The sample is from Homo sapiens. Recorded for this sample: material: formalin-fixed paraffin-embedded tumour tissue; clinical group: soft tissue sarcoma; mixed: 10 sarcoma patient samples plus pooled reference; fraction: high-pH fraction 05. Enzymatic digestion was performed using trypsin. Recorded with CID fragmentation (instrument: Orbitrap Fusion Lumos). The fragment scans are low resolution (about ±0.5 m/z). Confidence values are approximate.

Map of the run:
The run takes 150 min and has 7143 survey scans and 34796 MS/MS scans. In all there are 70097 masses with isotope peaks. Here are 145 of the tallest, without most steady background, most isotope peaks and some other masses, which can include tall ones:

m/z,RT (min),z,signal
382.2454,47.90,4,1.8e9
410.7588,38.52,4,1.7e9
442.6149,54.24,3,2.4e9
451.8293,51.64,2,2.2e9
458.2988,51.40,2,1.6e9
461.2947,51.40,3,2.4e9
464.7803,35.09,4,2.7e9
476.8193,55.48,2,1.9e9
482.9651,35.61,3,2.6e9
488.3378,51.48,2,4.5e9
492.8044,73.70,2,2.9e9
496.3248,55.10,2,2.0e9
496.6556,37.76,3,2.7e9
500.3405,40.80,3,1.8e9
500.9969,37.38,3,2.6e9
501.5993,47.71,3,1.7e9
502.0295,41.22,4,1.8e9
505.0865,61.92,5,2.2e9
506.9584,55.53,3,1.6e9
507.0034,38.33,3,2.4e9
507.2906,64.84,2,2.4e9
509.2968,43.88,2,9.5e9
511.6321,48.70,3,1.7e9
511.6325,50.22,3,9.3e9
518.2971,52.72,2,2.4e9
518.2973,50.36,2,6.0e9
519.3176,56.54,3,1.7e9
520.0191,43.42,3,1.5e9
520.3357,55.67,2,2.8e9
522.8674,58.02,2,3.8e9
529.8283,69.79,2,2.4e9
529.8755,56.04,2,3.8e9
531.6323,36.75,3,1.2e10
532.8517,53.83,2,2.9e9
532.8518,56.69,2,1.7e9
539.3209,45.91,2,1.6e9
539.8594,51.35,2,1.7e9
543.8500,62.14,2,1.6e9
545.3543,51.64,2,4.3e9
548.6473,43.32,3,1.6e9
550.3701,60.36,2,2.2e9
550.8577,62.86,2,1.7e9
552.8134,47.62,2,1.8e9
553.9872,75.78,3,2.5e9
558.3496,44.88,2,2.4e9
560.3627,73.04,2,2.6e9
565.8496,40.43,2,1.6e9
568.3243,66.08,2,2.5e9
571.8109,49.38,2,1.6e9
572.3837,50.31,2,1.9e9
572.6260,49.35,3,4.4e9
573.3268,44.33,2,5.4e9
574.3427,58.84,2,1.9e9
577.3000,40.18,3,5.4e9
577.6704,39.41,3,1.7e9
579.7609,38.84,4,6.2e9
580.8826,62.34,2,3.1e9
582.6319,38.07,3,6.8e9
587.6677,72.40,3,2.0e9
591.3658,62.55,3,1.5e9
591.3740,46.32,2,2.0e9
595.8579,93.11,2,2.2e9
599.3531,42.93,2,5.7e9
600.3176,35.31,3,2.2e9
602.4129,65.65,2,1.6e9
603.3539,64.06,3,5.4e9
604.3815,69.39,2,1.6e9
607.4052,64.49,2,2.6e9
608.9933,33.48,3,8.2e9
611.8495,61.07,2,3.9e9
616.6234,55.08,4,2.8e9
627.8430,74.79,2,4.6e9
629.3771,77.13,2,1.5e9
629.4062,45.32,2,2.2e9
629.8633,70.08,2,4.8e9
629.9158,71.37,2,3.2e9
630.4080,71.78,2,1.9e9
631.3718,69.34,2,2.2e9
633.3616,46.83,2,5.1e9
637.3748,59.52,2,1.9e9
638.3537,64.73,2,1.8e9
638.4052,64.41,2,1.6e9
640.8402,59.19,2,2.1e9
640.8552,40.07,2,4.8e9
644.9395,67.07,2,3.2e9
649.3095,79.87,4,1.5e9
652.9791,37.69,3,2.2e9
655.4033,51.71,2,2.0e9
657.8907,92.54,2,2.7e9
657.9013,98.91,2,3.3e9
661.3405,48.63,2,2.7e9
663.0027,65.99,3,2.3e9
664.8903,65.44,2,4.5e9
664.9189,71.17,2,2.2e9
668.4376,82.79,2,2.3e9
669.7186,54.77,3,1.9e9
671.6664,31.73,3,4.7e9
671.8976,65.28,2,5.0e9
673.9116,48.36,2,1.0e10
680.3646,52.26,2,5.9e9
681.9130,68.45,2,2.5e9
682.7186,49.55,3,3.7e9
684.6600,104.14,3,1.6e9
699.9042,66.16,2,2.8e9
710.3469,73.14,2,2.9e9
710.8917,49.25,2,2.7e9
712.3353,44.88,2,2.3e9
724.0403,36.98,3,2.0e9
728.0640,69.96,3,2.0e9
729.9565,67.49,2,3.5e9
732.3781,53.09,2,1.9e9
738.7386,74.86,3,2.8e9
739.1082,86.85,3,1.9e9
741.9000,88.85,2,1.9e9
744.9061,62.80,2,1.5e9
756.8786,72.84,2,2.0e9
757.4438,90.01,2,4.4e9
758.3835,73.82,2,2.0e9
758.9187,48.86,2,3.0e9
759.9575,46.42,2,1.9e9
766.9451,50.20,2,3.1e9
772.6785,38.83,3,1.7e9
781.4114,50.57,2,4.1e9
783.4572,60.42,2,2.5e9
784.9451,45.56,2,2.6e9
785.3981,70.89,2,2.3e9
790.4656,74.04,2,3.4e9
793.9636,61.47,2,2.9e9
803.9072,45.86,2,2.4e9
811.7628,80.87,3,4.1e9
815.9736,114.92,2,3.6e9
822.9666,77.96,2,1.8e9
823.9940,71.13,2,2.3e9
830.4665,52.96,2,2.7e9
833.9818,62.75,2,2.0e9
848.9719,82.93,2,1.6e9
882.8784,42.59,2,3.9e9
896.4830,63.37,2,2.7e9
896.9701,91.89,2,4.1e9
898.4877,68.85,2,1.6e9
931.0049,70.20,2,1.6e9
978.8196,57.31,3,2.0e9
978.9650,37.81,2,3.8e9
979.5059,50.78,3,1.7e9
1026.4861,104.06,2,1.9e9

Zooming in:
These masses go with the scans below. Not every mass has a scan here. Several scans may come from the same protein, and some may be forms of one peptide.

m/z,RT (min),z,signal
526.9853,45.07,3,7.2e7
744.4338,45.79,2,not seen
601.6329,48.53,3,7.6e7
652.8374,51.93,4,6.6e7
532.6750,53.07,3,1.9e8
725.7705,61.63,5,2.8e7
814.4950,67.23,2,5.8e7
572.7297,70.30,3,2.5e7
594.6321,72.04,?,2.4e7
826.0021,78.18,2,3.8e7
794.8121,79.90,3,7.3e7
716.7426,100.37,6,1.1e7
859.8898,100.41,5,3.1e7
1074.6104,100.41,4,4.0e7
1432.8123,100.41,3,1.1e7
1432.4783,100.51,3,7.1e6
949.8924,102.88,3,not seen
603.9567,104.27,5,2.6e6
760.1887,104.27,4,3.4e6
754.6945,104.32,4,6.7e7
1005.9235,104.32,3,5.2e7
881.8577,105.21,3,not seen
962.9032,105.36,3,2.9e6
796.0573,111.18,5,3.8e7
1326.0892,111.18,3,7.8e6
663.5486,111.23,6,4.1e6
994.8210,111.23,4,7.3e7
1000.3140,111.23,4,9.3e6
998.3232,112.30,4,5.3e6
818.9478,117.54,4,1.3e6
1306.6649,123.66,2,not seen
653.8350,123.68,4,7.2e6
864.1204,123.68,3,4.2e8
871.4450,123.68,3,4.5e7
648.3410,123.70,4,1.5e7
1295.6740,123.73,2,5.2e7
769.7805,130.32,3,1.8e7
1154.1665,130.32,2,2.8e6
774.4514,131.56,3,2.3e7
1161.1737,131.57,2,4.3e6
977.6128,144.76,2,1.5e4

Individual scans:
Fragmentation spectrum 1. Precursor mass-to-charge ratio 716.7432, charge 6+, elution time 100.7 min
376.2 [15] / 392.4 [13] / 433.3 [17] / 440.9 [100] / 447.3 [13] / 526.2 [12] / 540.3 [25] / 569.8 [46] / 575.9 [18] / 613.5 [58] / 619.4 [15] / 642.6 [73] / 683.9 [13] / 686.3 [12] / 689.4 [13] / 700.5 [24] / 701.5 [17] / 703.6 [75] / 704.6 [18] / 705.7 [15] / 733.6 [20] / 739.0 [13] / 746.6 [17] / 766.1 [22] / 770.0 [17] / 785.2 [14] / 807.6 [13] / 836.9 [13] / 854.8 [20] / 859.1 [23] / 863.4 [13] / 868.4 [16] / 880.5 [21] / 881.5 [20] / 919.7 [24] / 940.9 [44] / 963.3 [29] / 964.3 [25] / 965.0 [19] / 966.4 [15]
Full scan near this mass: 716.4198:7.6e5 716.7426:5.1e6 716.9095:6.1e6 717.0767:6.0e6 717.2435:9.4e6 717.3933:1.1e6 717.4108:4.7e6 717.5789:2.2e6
Ranking:
- [TMT6plex]-YRLPPGVDPAAVTSALSPEGVLSIQAAPASAQAPPPAAAK[TMT6plex], probability 90%
From: Heat shock protein beta-6 (HSPB6, O14558)
Fragment annotation: 376.2: y1, 392.4: y6^2, 440.9: y7^2, 447.3: y2, 619.4: y11^2, 683.9: b11^2, 686.3: y5, 703.6: y13^2, 733.6: b12^2, 739.0: y14^2, 880.5: y7, 919.7: b16^2, 963.3: b17^2

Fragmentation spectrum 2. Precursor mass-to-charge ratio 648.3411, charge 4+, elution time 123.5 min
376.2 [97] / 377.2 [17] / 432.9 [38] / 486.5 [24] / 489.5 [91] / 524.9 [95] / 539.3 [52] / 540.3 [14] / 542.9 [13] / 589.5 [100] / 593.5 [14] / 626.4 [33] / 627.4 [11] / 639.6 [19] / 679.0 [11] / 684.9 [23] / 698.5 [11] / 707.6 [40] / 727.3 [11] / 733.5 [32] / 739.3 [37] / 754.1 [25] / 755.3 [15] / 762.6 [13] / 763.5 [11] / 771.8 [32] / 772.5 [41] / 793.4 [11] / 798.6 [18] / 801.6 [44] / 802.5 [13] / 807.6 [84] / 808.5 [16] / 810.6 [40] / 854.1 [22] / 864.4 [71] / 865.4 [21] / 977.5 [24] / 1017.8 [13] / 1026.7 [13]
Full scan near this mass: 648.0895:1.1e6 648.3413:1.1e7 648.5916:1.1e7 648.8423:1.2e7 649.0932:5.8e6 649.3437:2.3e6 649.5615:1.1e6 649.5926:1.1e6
Ranking:
- [TMT6plex]-TAFDEAIAELDTLSEESYK[TMT6plex], probability 99%
From: 14-3-3 protein zeta/delta (YWHAZ, P63104)
Fragment annotation: 376.2: y1, 377.2: y1 iso1, 486.5: y6^2, 539.3: y2, 540.3: y2 iso1, 542.9: y7^2, 589.5: b9^2, 593.5: y8^2, 626.4: y3, 627.4: y3 iso1, 698.5: y10-18^2, 707.6: y10^2, 754.1: b12^2, 771.8: y11^2, 793.4: b5, 801.6: b13-18^2, 807.6: y12^2, 810.6: b13^2, 854.1: b14^2, 864.4: b6, 865.4: b6 iso1, 977.5: b7, 1026.7: b17^2

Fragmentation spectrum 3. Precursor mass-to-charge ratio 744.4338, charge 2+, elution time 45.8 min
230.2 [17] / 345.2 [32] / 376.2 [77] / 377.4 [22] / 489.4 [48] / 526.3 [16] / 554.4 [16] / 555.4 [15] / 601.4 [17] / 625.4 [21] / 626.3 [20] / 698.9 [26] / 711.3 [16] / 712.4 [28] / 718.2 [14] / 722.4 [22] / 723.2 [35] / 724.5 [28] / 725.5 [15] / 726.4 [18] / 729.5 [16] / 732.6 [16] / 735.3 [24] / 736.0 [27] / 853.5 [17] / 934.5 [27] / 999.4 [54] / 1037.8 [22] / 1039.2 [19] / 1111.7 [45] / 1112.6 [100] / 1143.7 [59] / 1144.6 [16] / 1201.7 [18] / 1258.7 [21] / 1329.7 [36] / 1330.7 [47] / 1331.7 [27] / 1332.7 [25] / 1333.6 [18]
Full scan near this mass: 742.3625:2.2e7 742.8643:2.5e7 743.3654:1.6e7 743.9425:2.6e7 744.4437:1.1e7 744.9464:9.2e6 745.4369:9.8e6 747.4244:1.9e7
Ranking:
- [TMT6plex]-GPGLAVQ[Deamidated]SGDK[TMT6plex], probability 95%
From: RNA-binding protein 14 (RBM14, Q96PK6)
Fragment annotation: 376.2: y1, 377.4: y1 iso1, 526.3: a4, 554.4: b4, 601.4: y10^2, 625.4: b5, 724.5: b6, 725.5: b6 iso1, 735.3: prec-18^2, 853.5: b7, 934.5: y7, 1112.6: b10, 1201.7: y10

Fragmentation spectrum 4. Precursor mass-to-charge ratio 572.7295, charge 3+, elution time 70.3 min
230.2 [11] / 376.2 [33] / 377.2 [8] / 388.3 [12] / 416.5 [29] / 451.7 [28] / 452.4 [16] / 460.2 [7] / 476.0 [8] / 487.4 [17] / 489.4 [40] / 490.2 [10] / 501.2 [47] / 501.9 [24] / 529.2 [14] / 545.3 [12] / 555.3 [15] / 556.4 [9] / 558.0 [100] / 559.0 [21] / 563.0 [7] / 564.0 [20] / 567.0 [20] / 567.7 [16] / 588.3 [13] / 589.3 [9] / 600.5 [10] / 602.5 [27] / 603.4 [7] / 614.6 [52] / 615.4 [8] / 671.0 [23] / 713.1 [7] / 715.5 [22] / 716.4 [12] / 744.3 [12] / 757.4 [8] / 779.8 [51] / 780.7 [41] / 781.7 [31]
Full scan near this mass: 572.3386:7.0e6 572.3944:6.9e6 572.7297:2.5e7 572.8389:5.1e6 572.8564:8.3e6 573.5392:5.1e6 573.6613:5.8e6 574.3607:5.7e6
Ranking:
- [TMT6plex]-TK[TMT6plex]E[Methyl]AVLLLK[TMT6plex], probability 85%
- another sequence or form, probability 15%
From: Large ribosomal subunit protein uL4 (RPL4, P36578)
Fragment annotation: 376.2: y1, 377.2: y1 iso1, 416.5: b3^2, 451.7: b4^2, 489.4: y2, 490.2: y2 iso1, 501.2: b5^2, 558.0: b6^2, 567.0: prec-18^3, 602.5: y3, 603.4: y3 iso1, 614.6: b7^2, 671.0: b8^2, 715.5: y4, 716.4: y4 iso1

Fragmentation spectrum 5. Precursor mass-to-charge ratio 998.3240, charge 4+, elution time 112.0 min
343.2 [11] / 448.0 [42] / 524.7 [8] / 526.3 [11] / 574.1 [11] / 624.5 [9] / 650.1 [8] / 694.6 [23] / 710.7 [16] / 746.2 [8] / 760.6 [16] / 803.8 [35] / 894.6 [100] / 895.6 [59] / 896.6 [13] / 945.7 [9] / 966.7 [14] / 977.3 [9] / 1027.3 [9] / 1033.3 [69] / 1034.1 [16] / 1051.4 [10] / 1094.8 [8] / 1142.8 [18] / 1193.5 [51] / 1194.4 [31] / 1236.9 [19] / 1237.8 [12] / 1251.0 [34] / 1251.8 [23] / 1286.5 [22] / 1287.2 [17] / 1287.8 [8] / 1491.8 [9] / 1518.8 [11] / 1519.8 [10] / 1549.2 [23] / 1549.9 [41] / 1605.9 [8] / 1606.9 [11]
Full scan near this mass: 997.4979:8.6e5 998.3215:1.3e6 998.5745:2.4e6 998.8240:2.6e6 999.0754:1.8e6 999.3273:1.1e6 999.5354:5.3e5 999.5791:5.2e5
Ranking: unassigned

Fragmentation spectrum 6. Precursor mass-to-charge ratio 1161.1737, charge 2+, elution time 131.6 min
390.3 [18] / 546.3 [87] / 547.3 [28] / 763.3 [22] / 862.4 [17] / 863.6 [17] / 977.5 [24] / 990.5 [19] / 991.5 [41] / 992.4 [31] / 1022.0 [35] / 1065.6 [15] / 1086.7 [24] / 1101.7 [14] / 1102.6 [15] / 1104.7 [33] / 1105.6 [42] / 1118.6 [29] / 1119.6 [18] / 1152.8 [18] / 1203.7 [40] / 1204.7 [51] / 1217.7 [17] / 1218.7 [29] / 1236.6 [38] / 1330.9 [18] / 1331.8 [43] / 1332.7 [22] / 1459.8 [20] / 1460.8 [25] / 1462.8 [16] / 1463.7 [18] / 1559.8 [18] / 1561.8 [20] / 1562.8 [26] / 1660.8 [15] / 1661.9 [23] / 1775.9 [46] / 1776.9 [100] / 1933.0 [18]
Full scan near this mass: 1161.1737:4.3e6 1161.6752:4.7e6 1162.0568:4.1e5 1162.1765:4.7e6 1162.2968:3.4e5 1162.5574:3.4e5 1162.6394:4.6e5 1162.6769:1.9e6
Ranking: no confident match

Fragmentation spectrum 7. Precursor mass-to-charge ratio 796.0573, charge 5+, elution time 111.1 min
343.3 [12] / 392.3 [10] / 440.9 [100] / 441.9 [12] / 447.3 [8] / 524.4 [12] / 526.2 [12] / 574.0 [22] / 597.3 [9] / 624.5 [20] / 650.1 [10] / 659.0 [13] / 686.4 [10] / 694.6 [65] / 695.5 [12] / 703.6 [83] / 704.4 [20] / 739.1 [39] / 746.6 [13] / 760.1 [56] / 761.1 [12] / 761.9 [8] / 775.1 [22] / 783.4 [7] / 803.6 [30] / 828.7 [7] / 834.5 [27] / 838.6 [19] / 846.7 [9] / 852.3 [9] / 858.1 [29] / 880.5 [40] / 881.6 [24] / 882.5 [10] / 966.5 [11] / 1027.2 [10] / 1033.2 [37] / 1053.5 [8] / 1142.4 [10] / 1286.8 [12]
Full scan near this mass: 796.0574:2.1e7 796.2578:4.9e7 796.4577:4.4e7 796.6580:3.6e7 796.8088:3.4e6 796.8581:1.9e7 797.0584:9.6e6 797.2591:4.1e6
Against scan 1, the neutral mass is about 319.17 Da lighter. The peaks in common include that scan's y2, y5, y6^2, y7, y7^2 and y14^2. Shifted by that mass, divided by the ion's charge: that scan's b11^2 to 524.4 (b9^2 here), b12^2 to 574.0 (b10^2 here), b16^2 to 760.1 (b14^2 here), b17^2 to 803.6 (b15^2 here).
Ranking:
- [TMT6plex]-LPPGVDPAAVTSALSPEGVLSIQAAPASAQAPPPAAAK[TMT6plex], probability 60%
- another sequence or form, probability 40%
From: Heat shock protein beta-6 (HSPB6, O14558), if the peptide is right
Fragment annotation: 343.3: b1, 392.3: y6^2, 440.9: y7^2, 447.3: y2, 524.4: b9^2, 574.0: b10^2, 624.5: b11^2, 686.4: y5, 703.6: y13^2 or b13^2, 739.1: y14^2, 760.1: b14^2, 783.4: y6, 803.6: b15^2, 838.6: y16^2, 880.5: y7, 881.6: y7 iso1, 1142.4: b22-18^2

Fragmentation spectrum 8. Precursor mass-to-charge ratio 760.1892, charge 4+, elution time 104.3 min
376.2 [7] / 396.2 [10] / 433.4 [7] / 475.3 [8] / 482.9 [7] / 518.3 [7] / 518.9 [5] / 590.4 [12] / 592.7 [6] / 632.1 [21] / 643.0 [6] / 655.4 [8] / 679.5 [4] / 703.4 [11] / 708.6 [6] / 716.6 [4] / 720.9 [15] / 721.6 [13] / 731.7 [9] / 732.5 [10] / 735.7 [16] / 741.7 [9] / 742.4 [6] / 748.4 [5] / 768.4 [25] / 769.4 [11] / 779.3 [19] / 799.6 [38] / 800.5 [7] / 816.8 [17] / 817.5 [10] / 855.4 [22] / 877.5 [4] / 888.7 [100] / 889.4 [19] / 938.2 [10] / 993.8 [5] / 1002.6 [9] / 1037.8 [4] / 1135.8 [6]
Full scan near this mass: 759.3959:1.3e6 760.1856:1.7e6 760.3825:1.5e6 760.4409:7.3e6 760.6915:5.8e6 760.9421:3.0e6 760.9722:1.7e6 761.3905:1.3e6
Ranking:
- [TMT6plex]-APSVALPVAQVPTDPGHFSVLLDVK[TMT6plex] plus a sodium ion in place of a proton (+21.982 Da), site not determined, probability 90%
From: Heat shock protein beta-6 (HSPB6, O14558)
Fragment annotation: 376.2: y1, 475.3: y2, 518.3: b9^2, 590.4: y3, 592.7: y14^3, 632.1: b11^2, 655.4: b5, 703.4: y4, 720.9: y11^2, 768.4: b6, 769.4: b6 iso1, 799.6: b14^2, 888.7: y14^2, 938.2: y15^2, 1002.6: y7, 1037.8: y17^2, 1135.8: y19^2

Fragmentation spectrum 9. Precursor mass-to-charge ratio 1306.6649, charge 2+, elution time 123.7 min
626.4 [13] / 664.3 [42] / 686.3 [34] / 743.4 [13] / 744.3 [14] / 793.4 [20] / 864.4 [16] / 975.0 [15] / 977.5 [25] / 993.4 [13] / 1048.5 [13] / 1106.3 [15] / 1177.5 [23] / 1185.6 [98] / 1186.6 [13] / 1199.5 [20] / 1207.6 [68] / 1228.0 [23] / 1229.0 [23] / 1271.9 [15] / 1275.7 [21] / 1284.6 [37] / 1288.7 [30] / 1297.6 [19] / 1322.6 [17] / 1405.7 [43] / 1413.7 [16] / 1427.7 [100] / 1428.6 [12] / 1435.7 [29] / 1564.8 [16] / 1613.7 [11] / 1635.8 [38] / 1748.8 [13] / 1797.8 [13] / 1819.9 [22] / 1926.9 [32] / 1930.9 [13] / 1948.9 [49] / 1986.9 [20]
Against scan 2, the neutral mass is about 21.98 Da heavier. The peaks in common include that scan's b5, b6, b7 and y3.
Ranking:
- [TMT6plex]-TAFDEAIAELDTLSEESYK[TMT6plex] with a sodium ion in place of a proton (+21.982 Da); the site is not settled, probability 90%
From: 14-3-3 protein zeta/delta (YWHAZ, P63104)
Fragment annotation: 626.4: y3, 664.3: b4, 793.4: b5, 864.4: b6, 975.0: y15^2, 977.5: b7, 993.4: y6, 1048.5: b8, 1106.3: y17^2, 1177.5: b9, 1207.6: y8, 1297.6: prec-18^2, 1322.6: y9, 1405.7: b11, 1435.7: y10, 1564.8: y11, 1635.8: y12, 1748.8: y13, 1819.9: y14, 1930.9: y15-18, 1948.9: y15, 1986.9: b16

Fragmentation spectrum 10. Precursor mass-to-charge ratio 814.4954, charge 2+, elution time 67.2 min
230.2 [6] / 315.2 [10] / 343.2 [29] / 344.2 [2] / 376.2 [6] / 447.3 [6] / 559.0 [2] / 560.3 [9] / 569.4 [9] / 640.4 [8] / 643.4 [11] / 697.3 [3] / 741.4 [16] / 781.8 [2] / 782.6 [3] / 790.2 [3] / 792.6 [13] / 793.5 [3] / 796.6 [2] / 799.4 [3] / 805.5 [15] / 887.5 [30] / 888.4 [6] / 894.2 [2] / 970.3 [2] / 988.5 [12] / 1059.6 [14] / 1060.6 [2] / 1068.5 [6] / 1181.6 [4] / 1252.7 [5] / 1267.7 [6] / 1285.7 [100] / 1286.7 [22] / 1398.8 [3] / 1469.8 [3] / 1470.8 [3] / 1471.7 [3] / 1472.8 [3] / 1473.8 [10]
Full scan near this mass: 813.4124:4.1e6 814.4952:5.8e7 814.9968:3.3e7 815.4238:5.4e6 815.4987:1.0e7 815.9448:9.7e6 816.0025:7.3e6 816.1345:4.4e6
Ranking: none found

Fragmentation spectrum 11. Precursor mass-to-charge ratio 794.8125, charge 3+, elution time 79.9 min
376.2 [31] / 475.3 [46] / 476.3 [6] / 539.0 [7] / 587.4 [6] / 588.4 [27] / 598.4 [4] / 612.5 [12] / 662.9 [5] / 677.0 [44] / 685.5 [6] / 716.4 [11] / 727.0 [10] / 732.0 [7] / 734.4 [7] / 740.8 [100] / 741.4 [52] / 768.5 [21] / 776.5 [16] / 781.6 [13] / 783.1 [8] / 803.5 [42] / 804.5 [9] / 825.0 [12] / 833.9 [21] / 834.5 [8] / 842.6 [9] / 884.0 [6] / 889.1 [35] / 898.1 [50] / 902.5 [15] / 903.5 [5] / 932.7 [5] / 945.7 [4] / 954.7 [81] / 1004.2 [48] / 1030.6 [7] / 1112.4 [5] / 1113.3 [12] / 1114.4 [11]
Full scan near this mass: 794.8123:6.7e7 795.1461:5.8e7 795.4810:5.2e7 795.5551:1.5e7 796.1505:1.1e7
Ranking:
- [TMT6plex]-K[TMT6plex]FPSGTFEQVSQLVK[TMT6plex], probability 99%
From: Vitamin D-binding protein (GC, P02774)
Fragment annotation: 376.2: y1, 475.3: y2, 476.3: y2 iso1, 539.0: b6^2, 587.4: b1, 588.4: y3, 612.5: b7^2, 677.0: b8^2, 716.4: y4, 732.0: b9-18^2, 734.4: b2, 740.8: b9^2, 776.5: y12^2, 781.6: b10-18^2, 803.5: y5, 804.5: y5 iso1, 825.0: y13^2 or b11-18^2, 833.9: b11^2, 889.1: b12-18^2, 898.1: b12^2, 902.5: y6, 903.5: y6 iso1, 945.7: b13-18^2, 954.7: b13^2, 1004.2: b14^2, 1030.6: y7

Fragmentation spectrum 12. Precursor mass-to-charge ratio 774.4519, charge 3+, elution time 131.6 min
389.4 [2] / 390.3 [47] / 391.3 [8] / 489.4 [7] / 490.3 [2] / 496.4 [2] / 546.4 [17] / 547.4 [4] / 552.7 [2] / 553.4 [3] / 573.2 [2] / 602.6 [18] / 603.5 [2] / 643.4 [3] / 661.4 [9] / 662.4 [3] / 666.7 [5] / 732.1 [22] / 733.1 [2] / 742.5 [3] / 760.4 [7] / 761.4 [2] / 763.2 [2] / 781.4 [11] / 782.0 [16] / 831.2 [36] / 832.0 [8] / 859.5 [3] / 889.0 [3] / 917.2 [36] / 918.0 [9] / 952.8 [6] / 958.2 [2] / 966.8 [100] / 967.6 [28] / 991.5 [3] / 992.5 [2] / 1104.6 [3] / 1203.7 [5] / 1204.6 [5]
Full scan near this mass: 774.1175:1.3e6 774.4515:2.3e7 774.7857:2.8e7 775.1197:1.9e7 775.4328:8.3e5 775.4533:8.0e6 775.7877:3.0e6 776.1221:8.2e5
Ranking: unassigned

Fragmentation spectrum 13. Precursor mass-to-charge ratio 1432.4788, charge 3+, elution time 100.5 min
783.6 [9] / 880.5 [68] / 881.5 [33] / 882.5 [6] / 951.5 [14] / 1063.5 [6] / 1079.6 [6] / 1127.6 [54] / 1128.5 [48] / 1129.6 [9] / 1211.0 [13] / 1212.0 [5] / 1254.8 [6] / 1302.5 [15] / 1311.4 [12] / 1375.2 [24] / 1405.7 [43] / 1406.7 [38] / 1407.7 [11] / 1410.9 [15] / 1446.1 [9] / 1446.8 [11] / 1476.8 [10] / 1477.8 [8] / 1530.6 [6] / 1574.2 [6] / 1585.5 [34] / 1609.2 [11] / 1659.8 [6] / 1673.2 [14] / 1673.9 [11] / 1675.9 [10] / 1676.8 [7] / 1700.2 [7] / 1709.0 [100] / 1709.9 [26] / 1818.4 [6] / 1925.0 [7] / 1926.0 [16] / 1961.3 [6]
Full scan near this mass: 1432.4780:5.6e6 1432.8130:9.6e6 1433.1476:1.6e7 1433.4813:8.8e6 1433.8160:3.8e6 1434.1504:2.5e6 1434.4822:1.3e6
Ranking:
- [TMT6plex]-YRLPPGVDPAAVTSALSPEGVLSIQAAPASAQAPPPAAAK[TMT6plex], probability 90%
From: Heat shock protein beta-6 (HSPB6, O14558)
Fragment annotation: 783.6: y6, 880.5: y7, 881.5: y7 iso1, 951.5: y8, 1079.6: y9, 1127.6: b8, 1128.5: b8 iso1, 1211.0: b22^2, 1375.2: b25^2, 1405.7: y13, 1406.7: y13 iso1, 1446.1: b27^2, 1476.8: y14, 1477.8: y14 iso1, 1609.2: b31^2, 1673.2: b32^2, 1675.9: y16, 1676.8: y16 iso1

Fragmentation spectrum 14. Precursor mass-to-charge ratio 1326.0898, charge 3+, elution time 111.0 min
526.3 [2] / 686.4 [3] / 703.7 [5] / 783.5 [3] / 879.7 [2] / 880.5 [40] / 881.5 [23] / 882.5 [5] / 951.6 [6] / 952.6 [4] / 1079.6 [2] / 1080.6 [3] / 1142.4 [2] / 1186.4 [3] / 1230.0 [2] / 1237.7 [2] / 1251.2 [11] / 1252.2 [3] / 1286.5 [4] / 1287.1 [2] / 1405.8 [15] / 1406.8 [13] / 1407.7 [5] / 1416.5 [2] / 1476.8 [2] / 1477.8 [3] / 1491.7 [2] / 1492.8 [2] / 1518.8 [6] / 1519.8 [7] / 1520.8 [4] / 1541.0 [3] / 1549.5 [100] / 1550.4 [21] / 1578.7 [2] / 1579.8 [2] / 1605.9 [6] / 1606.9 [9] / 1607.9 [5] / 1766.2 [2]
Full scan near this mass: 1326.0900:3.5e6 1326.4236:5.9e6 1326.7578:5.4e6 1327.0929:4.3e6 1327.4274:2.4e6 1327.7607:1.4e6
Relative to scan 13, this peptide measures about 319.17 Da lighter. The peaks in common include scan 13's y6, y7, y8, y9 and y14.
Ranking:
- [TMT6plex]-LPPGVDPAAVTSALSPEGVLSIQAAPASAQAPPPAAAK[TMT6plex], probability 90%
From: Heat shock protein beta-6 (HSPB6, O14558)
Fragment annotation: 686.4: y5, 783.5: y6, 880.5: y7, 881.5: y7 iso1, 951.6: y8, 952.6: y8 iso1, 1079.6: y9, 1186.4: y23^2, 1237.7: y11, 1405.8: y13 or b13, 1476.8: y14, 1491.7: y30-18^2, 1518.8: b14, 1605.9: b15

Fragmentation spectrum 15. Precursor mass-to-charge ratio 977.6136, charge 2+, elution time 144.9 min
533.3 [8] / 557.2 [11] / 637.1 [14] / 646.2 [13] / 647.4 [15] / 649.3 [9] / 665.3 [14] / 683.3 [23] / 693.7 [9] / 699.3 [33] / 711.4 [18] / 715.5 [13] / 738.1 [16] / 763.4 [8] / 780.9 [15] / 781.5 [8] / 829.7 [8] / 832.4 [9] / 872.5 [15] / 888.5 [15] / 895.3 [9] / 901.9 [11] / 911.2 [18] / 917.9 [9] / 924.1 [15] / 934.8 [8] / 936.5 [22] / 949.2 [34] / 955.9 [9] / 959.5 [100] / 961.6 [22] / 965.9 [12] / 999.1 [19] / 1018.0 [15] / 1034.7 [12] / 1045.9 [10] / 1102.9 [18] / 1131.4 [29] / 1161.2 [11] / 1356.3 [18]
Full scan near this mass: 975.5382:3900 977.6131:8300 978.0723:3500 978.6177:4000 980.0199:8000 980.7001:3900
Ranking: no confident match

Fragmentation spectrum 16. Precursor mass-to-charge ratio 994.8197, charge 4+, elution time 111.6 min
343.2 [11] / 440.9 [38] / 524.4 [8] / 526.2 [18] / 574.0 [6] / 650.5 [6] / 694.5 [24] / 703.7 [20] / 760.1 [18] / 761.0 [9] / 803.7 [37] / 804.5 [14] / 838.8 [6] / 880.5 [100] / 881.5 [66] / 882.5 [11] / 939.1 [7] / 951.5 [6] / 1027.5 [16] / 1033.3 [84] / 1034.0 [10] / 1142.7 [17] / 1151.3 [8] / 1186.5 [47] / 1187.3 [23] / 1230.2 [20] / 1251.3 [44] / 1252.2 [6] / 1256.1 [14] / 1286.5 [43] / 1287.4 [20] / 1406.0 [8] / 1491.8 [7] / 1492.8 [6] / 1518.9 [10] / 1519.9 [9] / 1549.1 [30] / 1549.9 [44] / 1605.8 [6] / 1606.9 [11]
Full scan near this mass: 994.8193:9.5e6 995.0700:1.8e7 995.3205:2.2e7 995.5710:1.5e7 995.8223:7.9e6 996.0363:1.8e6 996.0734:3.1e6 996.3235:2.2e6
Same neutral mass as scan 14, at another charge. The peaks in common include that scan's b14, b15, y7, y8 and y23^2.
Ranking:
- [TMT6plex]-LPPGVDPAAVTSALSPEGVLSIQAAPASAQAPPPAAAK[TMT6plex], probability 60%
- another sequence or form, probability 40%
From: Heat shock protein beta-6 (HSPB6, O14558), if the peptide is right
Fragment annotation: 343.2: b1, 440.9: y7^2, 524.4: b9^2, 574.0: b10^2, 703.7: y13^2 or b13^2, 760.1: b14^2, 803.7: b15^2, 838.8: y16^2, 880.5: y7, 881.5: y7 iso1, 951.5: y8, 1151.3: b22^2, 1186.5: y23^2, 1230.2: y24^2, 1286.5: y25^2 or b25^2, 1406.0: y13 or b13, 1491.8: y30-18^2, 1518.9: b14, 1519.9: b14 iso1, 1549.1: b31^2, 1605.8: b15

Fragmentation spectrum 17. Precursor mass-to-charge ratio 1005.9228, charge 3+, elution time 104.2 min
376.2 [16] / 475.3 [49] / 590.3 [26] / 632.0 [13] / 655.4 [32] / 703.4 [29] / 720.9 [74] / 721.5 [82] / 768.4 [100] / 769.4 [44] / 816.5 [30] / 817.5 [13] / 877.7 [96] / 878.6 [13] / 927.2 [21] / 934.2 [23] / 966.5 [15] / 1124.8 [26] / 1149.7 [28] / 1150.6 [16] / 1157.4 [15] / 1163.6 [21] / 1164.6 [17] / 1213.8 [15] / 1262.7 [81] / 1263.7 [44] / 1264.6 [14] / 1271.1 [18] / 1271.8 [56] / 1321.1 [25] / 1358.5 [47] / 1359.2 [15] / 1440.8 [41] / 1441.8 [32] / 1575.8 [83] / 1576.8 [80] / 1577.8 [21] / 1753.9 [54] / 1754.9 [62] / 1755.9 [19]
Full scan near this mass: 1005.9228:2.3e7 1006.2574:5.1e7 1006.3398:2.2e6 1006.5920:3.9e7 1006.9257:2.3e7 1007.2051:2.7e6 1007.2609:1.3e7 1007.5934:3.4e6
Against scan 8, the neutral mass is about 21.98 Da lighter. The peaks in common include scan 8's b5, b6, b11^2, y1, y2, y3, y4 and y11^2. Shifted by that mass, divided by the ion's charge: that scan's y14^2 to 877.7, y15^2 to 927.2, y19^2 to 1124.8.
Ranking:
- [TMT6plex]-APSVALPVAQVPTDPGHFSVLLDVK[TMT6plex], probability 99%
From: Heat shock protein beta-6 (HSPB6, O14558)
Fragment annotation: 376.2: y1, 475.3: y2, 590.3: y3, 632.0: b11^2, 655.4: b5, 703.4: y4, 720.9: y11^2, 768.4: b6, 769.4: b6 iso1, 816.5: y5, 817.5: y5 iso1, 877.7: y14^2, 927.2: y15^2, 934.2: b17^2, 1124.8: y19^2, 1149.7: y8, 1150.6: y8 iso1, 1157.4: b21^2, 1163.6: b10, 1164.6: b10 iso1, 1213.8: b22^2, 1262.7: b11, 1263.7: b11 iso1, 1271.1: b23^2, 1321.1: b24^2, 1358.5: y24^2, 1440.8: y11, 1441.8: y11 iso1, 1575.8: b14, 1576.8: b14 iso1, 1753.9: y14, 1754.9: y14 iso1

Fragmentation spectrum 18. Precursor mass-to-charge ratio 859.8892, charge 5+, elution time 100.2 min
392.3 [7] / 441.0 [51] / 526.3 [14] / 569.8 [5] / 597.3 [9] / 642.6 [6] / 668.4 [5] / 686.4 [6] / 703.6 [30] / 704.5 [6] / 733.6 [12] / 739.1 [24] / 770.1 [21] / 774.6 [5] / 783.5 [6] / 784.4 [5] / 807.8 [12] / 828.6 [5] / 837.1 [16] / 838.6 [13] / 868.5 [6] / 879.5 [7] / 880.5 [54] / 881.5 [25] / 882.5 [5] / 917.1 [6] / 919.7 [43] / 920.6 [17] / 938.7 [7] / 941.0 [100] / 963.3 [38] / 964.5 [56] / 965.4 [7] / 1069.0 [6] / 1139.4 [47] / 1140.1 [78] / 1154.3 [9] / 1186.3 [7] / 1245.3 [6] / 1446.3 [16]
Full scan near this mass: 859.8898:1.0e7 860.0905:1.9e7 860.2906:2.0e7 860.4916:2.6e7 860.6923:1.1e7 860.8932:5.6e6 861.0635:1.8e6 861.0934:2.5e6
Same neutral mass as scan 13, in a different charge state and at about the same time. Shared peaks include scan 13's b27^2, y6 and y7.
Ranking:
- [TMT6plex]-YRLPPGVDPAAVTSALSPEGVLSIQAAPASAQAPPPAAAK[TMT6plex], probability 90%
From: Heat shock protein beta-6 (HSPB6, O14558)
Fragment annotation: 392.3: y6^2, 441.0: y7^2, 668.4: y5-18, 686.4: y5, 703.6: y13^2, 733.6: b12^2, 739.1: y14^2, 774.6: y15^2, 783.5: y6, 828.6: a5, 838.6: y16^2 or b5-18, 880.5: y7, 881.5: y7 iso1, 919.7: b16^2, 938.7: y18^2, 963.3: b17^2, 1154.3: b21^2, 1186.3: y23^2, 1245.3: b23-18^2, 1446.3: b27^2

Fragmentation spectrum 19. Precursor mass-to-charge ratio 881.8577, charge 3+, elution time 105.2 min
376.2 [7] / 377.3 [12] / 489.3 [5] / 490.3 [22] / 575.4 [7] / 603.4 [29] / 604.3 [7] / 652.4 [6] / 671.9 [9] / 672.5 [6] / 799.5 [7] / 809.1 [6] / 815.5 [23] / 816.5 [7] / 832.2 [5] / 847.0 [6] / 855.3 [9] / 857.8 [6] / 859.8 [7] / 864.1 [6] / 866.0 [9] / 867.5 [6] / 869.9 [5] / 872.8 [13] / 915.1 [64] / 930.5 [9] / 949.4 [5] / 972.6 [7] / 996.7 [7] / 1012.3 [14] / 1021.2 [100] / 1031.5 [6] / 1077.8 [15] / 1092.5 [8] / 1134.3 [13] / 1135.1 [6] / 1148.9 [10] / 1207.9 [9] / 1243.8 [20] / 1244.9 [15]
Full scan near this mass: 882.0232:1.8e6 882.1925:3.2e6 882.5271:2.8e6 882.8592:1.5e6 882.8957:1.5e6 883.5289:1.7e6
Ranking:
- [TMT6plex]-FLIPN[Deamidated]ASQAESK[TMT6plex]VFYLK[TMT6plex], probability 98%
From: 14-3-3 protein zeta/delta (YWHAZ, P63104)
Fragment annotation: 376.2: y1, 377.3: b1, 489.3: y2, 490.3: b2, 575.4: a3, 603.4: b3, 604.3: b3 iso1, 652.4: y3, 671.9: y7^2, 799.5: y4, 815.5: b5, 816.5: b5 iso1, 915.1: y12^2, 972.6: y13^2, 996.7: b14^2, 1012.3: y14-18^2, 1021.2: y14^2, 1077.8: y15^2, 1134.3: y16^2

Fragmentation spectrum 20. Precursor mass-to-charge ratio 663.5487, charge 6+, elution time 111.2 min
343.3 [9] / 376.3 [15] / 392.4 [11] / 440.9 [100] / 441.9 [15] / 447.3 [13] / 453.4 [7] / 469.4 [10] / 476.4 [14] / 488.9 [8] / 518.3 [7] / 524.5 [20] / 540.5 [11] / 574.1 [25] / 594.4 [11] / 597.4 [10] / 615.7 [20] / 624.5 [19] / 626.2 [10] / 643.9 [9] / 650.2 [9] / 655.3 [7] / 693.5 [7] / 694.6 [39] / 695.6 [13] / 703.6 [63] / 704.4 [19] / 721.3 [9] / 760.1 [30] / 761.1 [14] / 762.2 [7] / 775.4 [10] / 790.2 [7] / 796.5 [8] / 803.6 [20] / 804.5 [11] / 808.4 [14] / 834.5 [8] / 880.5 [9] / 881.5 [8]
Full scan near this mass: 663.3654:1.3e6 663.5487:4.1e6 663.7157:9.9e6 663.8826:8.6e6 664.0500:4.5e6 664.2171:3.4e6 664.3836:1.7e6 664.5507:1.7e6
Compared with scan 18, the neutral mass is about 319.16 Da lighter. Shared peaks include scan 18's y6^2, y7 and y7^2.
Ranking:
- [TMT6plex]-LPPGVDPAAVTSALSPEGVLSIQAAPASAQAPPPAAAK[TMT6plex], probability 90%
From: Heat shock protein beta-6 (HSPB6, O14558)
Fragment annotation: 343.3: b1, 376.3: y1, 392.4: y6^2, 440.9: y7^2, 447.3: y2, 453.4: b7^2, 476.4: y8^2, 488.9: b8^2, 518.3: y3, 540.5: y9^2, 594.4: b4, 693.5: b5, 703.6: y13^2 or b13^2, 808.4: b6, 880.5: y7

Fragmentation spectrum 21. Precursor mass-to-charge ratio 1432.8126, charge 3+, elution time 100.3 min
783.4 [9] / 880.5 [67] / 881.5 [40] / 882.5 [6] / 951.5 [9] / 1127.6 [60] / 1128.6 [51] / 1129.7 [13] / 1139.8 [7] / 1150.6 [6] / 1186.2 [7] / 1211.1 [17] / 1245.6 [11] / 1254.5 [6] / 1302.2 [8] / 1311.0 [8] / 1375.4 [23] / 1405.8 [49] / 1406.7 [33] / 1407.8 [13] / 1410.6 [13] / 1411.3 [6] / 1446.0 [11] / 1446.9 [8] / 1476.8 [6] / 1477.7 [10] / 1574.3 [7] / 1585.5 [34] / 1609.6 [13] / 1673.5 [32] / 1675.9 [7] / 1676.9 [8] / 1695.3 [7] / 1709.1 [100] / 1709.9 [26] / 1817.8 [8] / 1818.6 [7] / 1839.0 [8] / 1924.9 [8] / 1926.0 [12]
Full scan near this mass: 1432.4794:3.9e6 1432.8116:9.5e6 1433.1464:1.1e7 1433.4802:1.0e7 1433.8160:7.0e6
Ranking:
- [TMT6plex]-YR[Deamidated]LPPGVDPAAVTSALSPEGVLSIQAAPASAQAPPPAAAK[TMT6plex], probability 25%
- [TMT6plex]-YRLPPGVDPAAVTSALSPEGVLSIQ[Deamidated]AAPASAQAPPPAAAK[TMT6plex], probability 20%
- another sequence or form, probability 55%
Positional isomers that this scan does not fully resolve.
From: Heat shock protein beta-6 (HSPB6, O14558), if the peptide is right
Fragment annotation (top candidate): 783.4: y6, 880.5: y7, 881.5: y7 iso1, 951.5: y8, 1150.6: y10, 1186.2: y23^2, 1211.1: b22^2, 1245.6: b23-18^2, 1254.5: b23^2, 1302.2: b24-18^2 or y39^3, 1311.0: b24^2, 1375.4: b25^2, 1405.8: y13, 1406.7: y13 iso1, 1410.6: b26^2, 1446.0: b27^2, 1476.8: y14, 1574.3: b30^2, 1609.6: b31^2, 1673.5: b32^2, 1675.9: y16, 1676.9: y16 iso1, 1709.1: b33^2, 1817.8: y37^2, 1839.0: b16, 1926.0: b17 or b38^2

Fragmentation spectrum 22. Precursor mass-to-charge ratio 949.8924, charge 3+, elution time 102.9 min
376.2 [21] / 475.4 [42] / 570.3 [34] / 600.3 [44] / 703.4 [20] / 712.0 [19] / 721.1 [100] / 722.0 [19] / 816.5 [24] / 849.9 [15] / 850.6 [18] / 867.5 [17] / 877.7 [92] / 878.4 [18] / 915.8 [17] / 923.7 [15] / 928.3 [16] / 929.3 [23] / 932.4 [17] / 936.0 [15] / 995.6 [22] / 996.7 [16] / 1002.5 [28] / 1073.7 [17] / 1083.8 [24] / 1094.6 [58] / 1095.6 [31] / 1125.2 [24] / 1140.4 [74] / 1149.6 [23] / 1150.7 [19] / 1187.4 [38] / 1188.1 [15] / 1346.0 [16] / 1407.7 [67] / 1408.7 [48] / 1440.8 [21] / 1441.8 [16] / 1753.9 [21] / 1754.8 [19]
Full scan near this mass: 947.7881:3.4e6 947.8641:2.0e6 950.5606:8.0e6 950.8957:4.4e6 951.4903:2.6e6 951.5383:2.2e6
Compared with scan 17, the neutral mass is about 168.09 Da lighter. Recurring here: scan 17's y2, y4, y5, y8, y11, y11^2, y14 and y14^2. Moved by the same mass, divided by the ion's charge: scan 17's b6 to 600.3 (b4 here), b10 to 995.6 (b8 here), b11 to 1094.6 (b9 here), b14 to 1407.7 (b12 here), b17^2 to 849.9 (b15^2 here).
Ranking:
- [TMT6plex]-SVALPVAQVPTDPGHFSVLLDVK[TMT6plex], probability 99%
From: Heat shock protein beta-6 (HSPB6, O14558)
Fragment annotation: 376.2: y1, 475.4: y2, 600.3: b4, 703.4: y4, 721.1: y11^2, 816.5: y5, 849.9: b15^2, 867.5: b7, 877.7: y14^2, 923.7: b16^2, 995.6: b8, 996.7: b8 iso1, 1002.5: y7, 1094.6: b9, 1095.6: b9 iso1, 1149.6: y8, 1150.7: y8 iso1, 1187.4: b21^2, 1407.7: b12, 1408.7: b12 iso1, 1440.8: y11, 1441.8: y11 iso1, 1753.9: y14, 1754.8: y14 iso1

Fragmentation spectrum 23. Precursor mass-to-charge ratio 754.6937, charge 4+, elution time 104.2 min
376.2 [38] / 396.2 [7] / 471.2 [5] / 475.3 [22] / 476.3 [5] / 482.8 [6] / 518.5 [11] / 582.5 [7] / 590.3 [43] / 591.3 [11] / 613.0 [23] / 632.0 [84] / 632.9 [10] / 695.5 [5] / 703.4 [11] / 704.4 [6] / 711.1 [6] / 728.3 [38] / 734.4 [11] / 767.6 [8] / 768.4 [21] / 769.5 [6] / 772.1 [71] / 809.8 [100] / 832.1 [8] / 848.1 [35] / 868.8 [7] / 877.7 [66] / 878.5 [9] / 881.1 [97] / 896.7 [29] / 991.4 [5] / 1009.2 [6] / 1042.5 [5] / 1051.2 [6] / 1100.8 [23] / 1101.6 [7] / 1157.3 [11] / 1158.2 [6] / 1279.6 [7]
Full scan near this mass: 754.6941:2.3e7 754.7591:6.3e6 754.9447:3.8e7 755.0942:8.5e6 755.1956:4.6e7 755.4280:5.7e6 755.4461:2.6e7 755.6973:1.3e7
The same neutral mass as scan 17, in a different charge state and at about the same time. The peaks in common include that scan's b6, b11^2, b21^2, y1, y2, y3, y4 and y14^2.
Ranking:
- [TMT6plex]-APSVALPVAQVPTDPGHFSVLLDVK[TMT6plex], probability 90%
From: Heat shock protein beta-6 (HSPB6, O14558)
Fragment annotation: 376.2: y1, 475.3: y2, 476.3: y2 iso1, 482.8: b8^2, 518.5: b9^2, 590.3: y3, 591.3: y3 iso1, 632.0: b11^2, 703.4: y4, 704.4: y4 iso1, 768.4: b6, 877.7: y14^2, 991.4: y16^2, 1051.2: b19^2, 1100.8: b20^2, 1157.3: b21^2

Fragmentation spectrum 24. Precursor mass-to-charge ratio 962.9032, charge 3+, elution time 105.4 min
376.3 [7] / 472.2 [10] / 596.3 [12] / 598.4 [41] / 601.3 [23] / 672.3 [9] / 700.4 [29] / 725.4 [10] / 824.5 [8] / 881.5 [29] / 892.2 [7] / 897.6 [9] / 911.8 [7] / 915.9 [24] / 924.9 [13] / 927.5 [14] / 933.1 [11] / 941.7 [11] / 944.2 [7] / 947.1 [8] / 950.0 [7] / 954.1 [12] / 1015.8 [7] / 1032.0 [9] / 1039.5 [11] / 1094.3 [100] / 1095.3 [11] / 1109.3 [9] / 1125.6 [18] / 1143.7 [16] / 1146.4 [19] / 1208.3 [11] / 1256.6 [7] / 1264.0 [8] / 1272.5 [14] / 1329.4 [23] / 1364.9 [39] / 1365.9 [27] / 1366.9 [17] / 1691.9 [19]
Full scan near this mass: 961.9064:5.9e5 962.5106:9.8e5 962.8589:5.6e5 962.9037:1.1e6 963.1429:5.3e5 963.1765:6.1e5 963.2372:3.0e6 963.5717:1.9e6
Ranking:
- [TMT6plex]-IEEVPELPLVVE[Methyl]DK[TMT6plex]VEGYK[TMT6plex], probability 20%
- [TMT6plex]-IEEVPELPLVVED[Methyl]K[TMT6plex]VEGYK[TMT6plex], probability 15%
- another sequence or form, probability 65%
Positional isomers that this scan does not fully resolve.
From: Large ribosomal subunit protein uL4 (RPL4, P36578), if the peptide is right
Fragment annotation (top candidate): 376.3: y1, 472.2: b2, 596.3: y3, 601.3: b3, 672.3: a4, 700.4: b4, 725.4: y4, 824.5: y5, 924.9: y12^2, 1032.0: b14^2, 1039.5: b7, 1094.3: y15^2, 1143.7: y16^2, 1146.4: b16^2, 1208.3: y17^2, 1256.6: b18^2, 1272.5: y18^2

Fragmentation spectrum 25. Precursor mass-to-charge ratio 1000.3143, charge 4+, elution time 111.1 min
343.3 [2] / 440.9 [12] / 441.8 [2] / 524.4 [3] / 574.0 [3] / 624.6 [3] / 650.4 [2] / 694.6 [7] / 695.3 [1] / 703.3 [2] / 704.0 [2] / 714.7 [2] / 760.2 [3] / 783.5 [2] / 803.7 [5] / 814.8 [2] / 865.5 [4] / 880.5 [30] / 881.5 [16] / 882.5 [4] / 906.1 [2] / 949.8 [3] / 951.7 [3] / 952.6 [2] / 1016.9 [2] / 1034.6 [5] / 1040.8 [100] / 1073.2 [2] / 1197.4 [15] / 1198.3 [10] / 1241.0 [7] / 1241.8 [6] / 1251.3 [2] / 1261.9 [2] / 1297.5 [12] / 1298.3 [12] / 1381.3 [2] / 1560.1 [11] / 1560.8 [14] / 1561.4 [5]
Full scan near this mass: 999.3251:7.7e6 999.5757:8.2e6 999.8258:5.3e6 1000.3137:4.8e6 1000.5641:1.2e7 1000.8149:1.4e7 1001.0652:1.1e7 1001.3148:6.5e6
Ranking:
- [TMT6plex]-LPPGVDPAAVTSALSPEGVLSIQAAPASAQAPPPAAAK[TMT6plex] and a sodium ion in place of a proton (+21.982 Da), position not fixed by the fragments, probability 40%
- another sequence or form, probability 60%
From: Heat shock protein beta-6 (HSPB6, O14558), if the peptide is right
Fragment annotation: 343.3: b1, 440.9: y7^2, 524.4: b9^2, 574.0: b10^2, 624.6: b11^2, 783.5: y6, 880.5: y7, 881.5: y7 iso1, 951.7: y8, 952.6: y8 iso1, 1073.2: y21^2, 1197.4: y23^2, 1241.0: y24^2, 1261.9: b24^2, 1297.5: y25^2 or b25^2, 1560.1: b31^2

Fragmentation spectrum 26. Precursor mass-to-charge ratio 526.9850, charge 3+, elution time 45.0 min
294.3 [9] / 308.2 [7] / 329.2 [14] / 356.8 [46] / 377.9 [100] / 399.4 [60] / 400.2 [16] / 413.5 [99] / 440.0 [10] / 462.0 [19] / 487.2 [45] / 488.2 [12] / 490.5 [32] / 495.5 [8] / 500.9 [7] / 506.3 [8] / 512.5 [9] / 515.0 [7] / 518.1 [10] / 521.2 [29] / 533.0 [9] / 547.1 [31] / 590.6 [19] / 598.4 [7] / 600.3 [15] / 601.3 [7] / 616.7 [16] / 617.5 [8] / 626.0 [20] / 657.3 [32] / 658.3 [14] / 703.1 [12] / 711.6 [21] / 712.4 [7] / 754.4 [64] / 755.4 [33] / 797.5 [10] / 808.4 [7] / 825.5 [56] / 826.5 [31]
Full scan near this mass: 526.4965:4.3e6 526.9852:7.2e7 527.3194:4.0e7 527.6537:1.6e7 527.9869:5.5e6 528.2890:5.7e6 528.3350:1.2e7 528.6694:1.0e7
Ranking:
- [TMT6plex]-RASAPLPGLSAPGR, probability 99%
From: Heat shock protein beta-6 (HSPB6, O14558)
Fragment annotation: 308.2: b4^2, 329.2: y3, 356.8: b5^2, 377.9: y8^2, 400.2: y4, 413.5: b6^2, 462.0: b7^2, 487.2: y5, 488.2: y5 iso1, 490.5: b8^2, 521.2: prec-18^3, 547.1: b9^2, 590.6: b10^2, 598.4: b4-17, 600.3: y6, 601.3: y6 iso1, 626.0: b11^2, 657.3: y7, 658.3: y7 iso1, 703.1: b13^2, 712.4: b5, 754.4: y8, 755.4: y8 iso1, 797.5: a6, 808.4: b6-17, 825.5: b6, 826.5: b6 iso1

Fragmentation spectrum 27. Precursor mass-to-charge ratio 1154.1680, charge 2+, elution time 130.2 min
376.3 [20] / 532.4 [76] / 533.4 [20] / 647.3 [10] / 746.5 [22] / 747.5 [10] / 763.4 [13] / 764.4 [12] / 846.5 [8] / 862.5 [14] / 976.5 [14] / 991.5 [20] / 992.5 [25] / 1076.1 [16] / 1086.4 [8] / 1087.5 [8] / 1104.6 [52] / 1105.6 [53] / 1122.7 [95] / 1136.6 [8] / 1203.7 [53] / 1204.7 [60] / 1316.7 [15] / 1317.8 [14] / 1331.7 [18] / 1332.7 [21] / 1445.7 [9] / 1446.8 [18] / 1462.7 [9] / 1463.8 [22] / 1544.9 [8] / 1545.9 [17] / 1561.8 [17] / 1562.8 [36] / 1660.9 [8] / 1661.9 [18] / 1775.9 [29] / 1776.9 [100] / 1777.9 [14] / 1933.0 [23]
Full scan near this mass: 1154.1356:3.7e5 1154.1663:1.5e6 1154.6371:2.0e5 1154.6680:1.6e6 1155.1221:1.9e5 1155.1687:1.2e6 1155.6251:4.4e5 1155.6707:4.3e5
Ranking:
- [TMT6plex]-LGFSEVELVQMVVDGVK[TMT6plex], probability 99%
From: Creatine kinase B-type (CKB, P12277)
Fragment annotation: 376.3: y1, 532.4: y3, 533.4: y3 iso1, 647.3: y4, 746.5: y5, 747.5: y5 iso1, 763.4: b5, 862.5: b6, 976.5: y7, 991.5: b7, 1104.6: y8, 1203.7: y9, 1316.7: y10, 1317.8: y10 iso1, 1331.7: b10, 1445.7: y11 or b11-17, 1462.7: b11, 1561.8: b12, 1660.9: b13, 1775.9: b14

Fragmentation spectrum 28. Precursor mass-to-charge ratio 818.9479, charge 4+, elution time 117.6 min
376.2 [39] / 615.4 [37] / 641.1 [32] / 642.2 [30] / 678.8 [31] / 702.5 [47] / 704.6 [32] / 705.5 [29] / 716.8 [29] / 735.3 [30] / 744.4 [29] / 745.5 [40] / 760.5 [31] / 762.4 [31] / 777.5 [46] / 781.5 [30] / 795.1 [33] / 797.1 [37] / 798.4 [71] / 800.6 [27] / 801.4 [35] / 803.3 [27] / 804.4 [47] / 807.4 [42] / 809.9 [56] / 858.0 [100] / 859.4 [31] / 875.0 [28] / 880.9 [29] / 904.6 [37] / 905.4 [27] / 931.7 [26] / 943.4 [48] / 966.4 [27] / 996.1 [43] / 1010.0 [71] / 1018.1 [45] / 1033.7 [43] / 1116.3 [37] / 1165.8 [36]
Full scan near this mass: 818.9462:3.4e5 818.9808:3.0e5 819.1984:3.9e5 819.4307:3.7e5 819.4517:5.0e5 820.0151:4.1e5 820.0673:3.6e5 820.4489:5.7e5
Ranking:
- [TMT6plex]-AQNVTLEAILQNATSDNPVVQLSAVQAAR and a sodium ion in place of a proton (+21.982 Da), position not fixed by the fragments, probability 40%
- another sequence or form, probability 60%
From: Importin subunit alpha-4 (KPNA3, O00505), if the peptide is right
Fragment annotation: 615.4: y6, 702.5: y7, 745.5: y14^2, 875.0: y17^2, 943.4: y9, 996.1: y19^2, 1018.1: b17^2, 1116.3: b19^2, 1165.8: b20^2

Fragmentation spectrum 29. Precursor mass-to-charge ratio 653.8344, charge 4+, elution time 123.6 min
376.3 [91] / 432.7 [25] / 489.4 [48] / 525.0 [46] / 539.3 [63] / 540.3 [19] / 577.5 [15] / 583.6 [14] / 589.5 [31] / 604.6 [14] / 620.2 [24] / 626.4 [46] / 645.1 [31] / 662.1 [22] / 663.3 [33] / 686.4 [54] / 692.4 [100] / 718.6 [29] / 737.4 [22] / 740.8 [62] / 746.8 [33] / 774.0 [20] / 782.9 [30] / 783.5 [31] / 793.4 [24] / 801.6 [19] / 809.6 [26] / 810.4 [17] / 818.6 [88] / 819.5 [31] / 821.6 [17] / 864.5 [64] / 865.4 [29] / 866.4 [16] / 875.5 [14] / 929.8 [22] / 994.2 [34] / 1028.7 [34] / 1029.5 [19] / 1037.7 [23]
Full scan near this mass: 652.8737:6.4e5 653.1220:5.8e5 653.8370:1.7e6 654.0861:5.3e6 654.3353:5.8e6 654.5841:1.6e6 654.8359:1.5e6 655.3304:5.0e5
Same neutral mass as scan 9, at another charge and at about the same time. A modification may sit on another residue here, which would move the fragments between the two sites. Shared peaks include that scan's b5, b6 and y3.
Ranking:
- [TMT6plex]-TAFDEAIAELDTLSEESYK[TMT6plex] and a sodium ion in place of a proton (+21.982 Da), position not fixed by the fragments, probability 90%
From: 14-3-3 protein zeta/delta (YWHAZ, P63104)
Fragment annotation: 376.3: y1, 432.7: b6^2, 539.3: y2, 540.3: y2 iso1, 589.5: b9^2, 626.4: y3, 662.1: y9^2, 718.6: y10^2, 737.4: y4-18, 774.0: y11-18^2, 782.9: y11^2, 793.4: b5, 809.6: y12-18^2, 818.6: y12^2, 821.6: b13^2, 864.5: b6, 865.4: b6 iso1, 929.8: b15^2, 994.2: b16^2, 1028.7: b17-18^2, 1037.7: b17^2

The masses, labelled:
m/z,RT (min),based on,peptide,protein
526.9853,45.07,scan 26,[TMT6plex]-RASAPLPGLSAPGR,HSPB6
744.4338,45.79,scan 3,[TMT6plex]-GPGLAVQ[Deamidated]SGDK[TMT6plex],RBM14
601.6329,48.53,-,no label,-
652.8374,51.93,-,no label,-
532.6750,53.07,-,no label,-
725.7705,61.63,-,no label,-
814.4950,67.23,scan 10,no label,-
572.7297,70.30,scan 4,[TMT6plex]-TK[TMT6plex]E[Methyl]AVLLLK[TMT6plex],RPL4
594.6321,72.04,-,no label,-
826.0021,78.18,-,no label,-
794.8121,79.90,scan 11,[TMT6plex]-K[TMT6plex]FPSGTFEQVSQLVK[TMT6plex],GC
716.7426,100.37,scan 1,[TMT6plex]-YRLPPGVDPAAVTSALSPEGVLSIQAAPASAQAPPPAAAK[TMT6plex],HSPB6
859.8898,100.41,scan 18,[TMT6plex]-YRLPPGVDPAAVTSALSPEGVLSIQAAPASAQAPPPAAAK[TMT6plex],HSPB6
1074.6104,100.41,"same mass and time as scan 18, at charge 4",[TMT6plex]-YRLPPGVDPAAVTSALSPEGVLSIQAAPASAQAPPPAAAK[TMT6plex],HSPB6
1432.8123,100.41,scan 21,[TMT6plex]-YR[Deamidated]LPPGVDPAAVTSALSPEGVLSIQAAPASAQAPPPAAAK[TMT6plex] (only a guess),"HSPB6, if the peptide is right"
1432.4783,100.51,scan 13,[TMT6plex]-YRLPPGVDPAAVTSALSPEGVLSIQAAPASAQAPPPAAAK[TMT6plex],HSPB6
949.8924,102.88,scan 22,[TMT6plex]-SVALPVAQVPTDPGHFSVLLDVK[TMT6plex],HSPB6
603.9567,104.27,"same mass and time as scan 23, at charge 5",[TMT6plex]-APSVALPVAQVPTDPGHFSVLLDVK[TMT6plex],HSPB6
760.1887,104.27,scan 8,[TMT6plex]-APSVALPVAQVPTDPGHFSVLLDVK[TMT6plex] + a sodium ion in place of a proton (+21.982 Da) (site open),HSPB6
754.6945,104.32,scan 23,[TMT6plex]-APSVALPVAQVPTDPGHFSVLLDVK[TMT6plex],HSPB6
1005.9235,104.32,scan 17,[TMT6plex]-APSVALPVAQVPTDPGHFSVLLDVK[TMT6plex],HSPB6
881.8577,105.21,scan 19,[TMT6plex]-FLIPN[Deamidated]ASQAESK[TMT6plex]VFYLK[TMT6plex],YWHAZ
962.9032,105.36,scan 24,[TMT6plex]-IEEVPELPLVVE[Methyl]DK[TMT6plex]VEGYK[TMT6plex] (only a guess),"RPL4, if the peptide is right"
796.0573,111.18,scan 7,[TMT6plex]-LPPGVDPAAVTSALSPEGVLSIQAAPASAQAPPPAAAK[TMT6plex] (uncertain),"HSPB6, if the peptide is right"
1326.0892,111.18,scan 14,[TMT6plex]-LPPGVDPAAVTSALSPEGVLSIQAAPASAQAPPPAAAK[TMT6plex],HSPB6
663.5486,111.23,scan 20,[TMT6plex]-LPPGVDPAAVTSALSPEGVLSIQAAPASAQAPPPAAAK[TMT6plex],HSPB6
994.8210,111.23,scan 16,[TMT6plex]-LPPGVDPAAVTSALSPEGVLSIQAAPASAQAPPPAAAK[TMT6plex] (uncertain),"HSPB6, if the peptide is right"
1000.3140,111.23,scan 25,"[TMT6plex]-LPPGVDPAAVTSALSPEGVLSIQAAPASAQAPPPAAAK[TMT6plex], carrying a sodium ion in place of a proton (+21.982 Da) at an undetermined site (only a guess)","HSPB6, if the peptide is right"
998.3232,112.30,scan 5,no label,-
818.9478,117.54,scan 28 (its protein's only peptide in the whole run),"[TMT6plex]-AQNVTLEAILQNATSDNPVVQLSAVQAAR, carrying a sodium ion in place of a proton (+21.982 Da) at an undetermined site (only a guess)","KPNA3, if the peptide is right (rests on one peptide)"
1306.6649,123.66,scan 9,"[TMT6plex]-TAFDEAIAELDTLSEESYK[TMT6plex] plus a sodium ion in place of a proton (+21.982 Da), site not determined",YWHAZ
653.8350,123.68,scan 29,"[TMT6plex]-TAFDEAIAELDTLSEESYK[TMT6plex] and a sodium ion in place of a proton (+21.982 Da), position not fixed by the fragments",YWHAZ
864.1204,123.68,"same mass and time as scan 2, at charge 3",[TMT6plex]-TAFDEAIAELDTLSEESYK[TMT6plex],YWHAZ
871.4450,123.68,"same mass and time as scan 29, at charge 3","[TMT6plex]-TAFDEAIAELDTLSEESYK[TMT6plex] plus a sodium ion in place of a proton (+21.982 Da), site not determined",YWHAZ
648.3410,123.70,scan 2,[TMT6plex]-TAFDEAIAELDTLSEESYK[TMT6plex],YWHAZ
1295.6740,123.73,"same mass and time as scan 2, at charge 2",[TMT6plex]-TAFDEAIAELDTLSEESYK[TMT6plex],YWHAZ
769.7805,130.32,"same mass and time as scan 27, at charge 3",[TMT6plex]-LGFSEVELVQMVVDGVK[TMT6plex],CKB
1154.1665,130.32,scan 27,[TMT6plex]-LGFSEVELVQMVVDGVK[TMT6plex],CKB
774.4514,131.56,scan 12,no label,-
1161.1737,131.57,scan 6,no label,-
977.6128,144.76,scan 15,no label,-

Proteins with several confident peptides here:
- Scans 1, 8, 13, 14, 17, 18, 20, 22, 23 and 26: 5 peptides of Heat shock protein beta-6 (HSPB6, O14558). These scans cover residues 14-27, 57-81 and 121-160 of its 160 residues. Scans 7, 16, 21 and 25 may belong here too.
- Scans 2, 9, 19 and 29: 2 peptides of 14-3-3 protein zeta/delta (YWHAZ, P63104). These scans cover residues 104-120 and 194-212 of its 245 residues.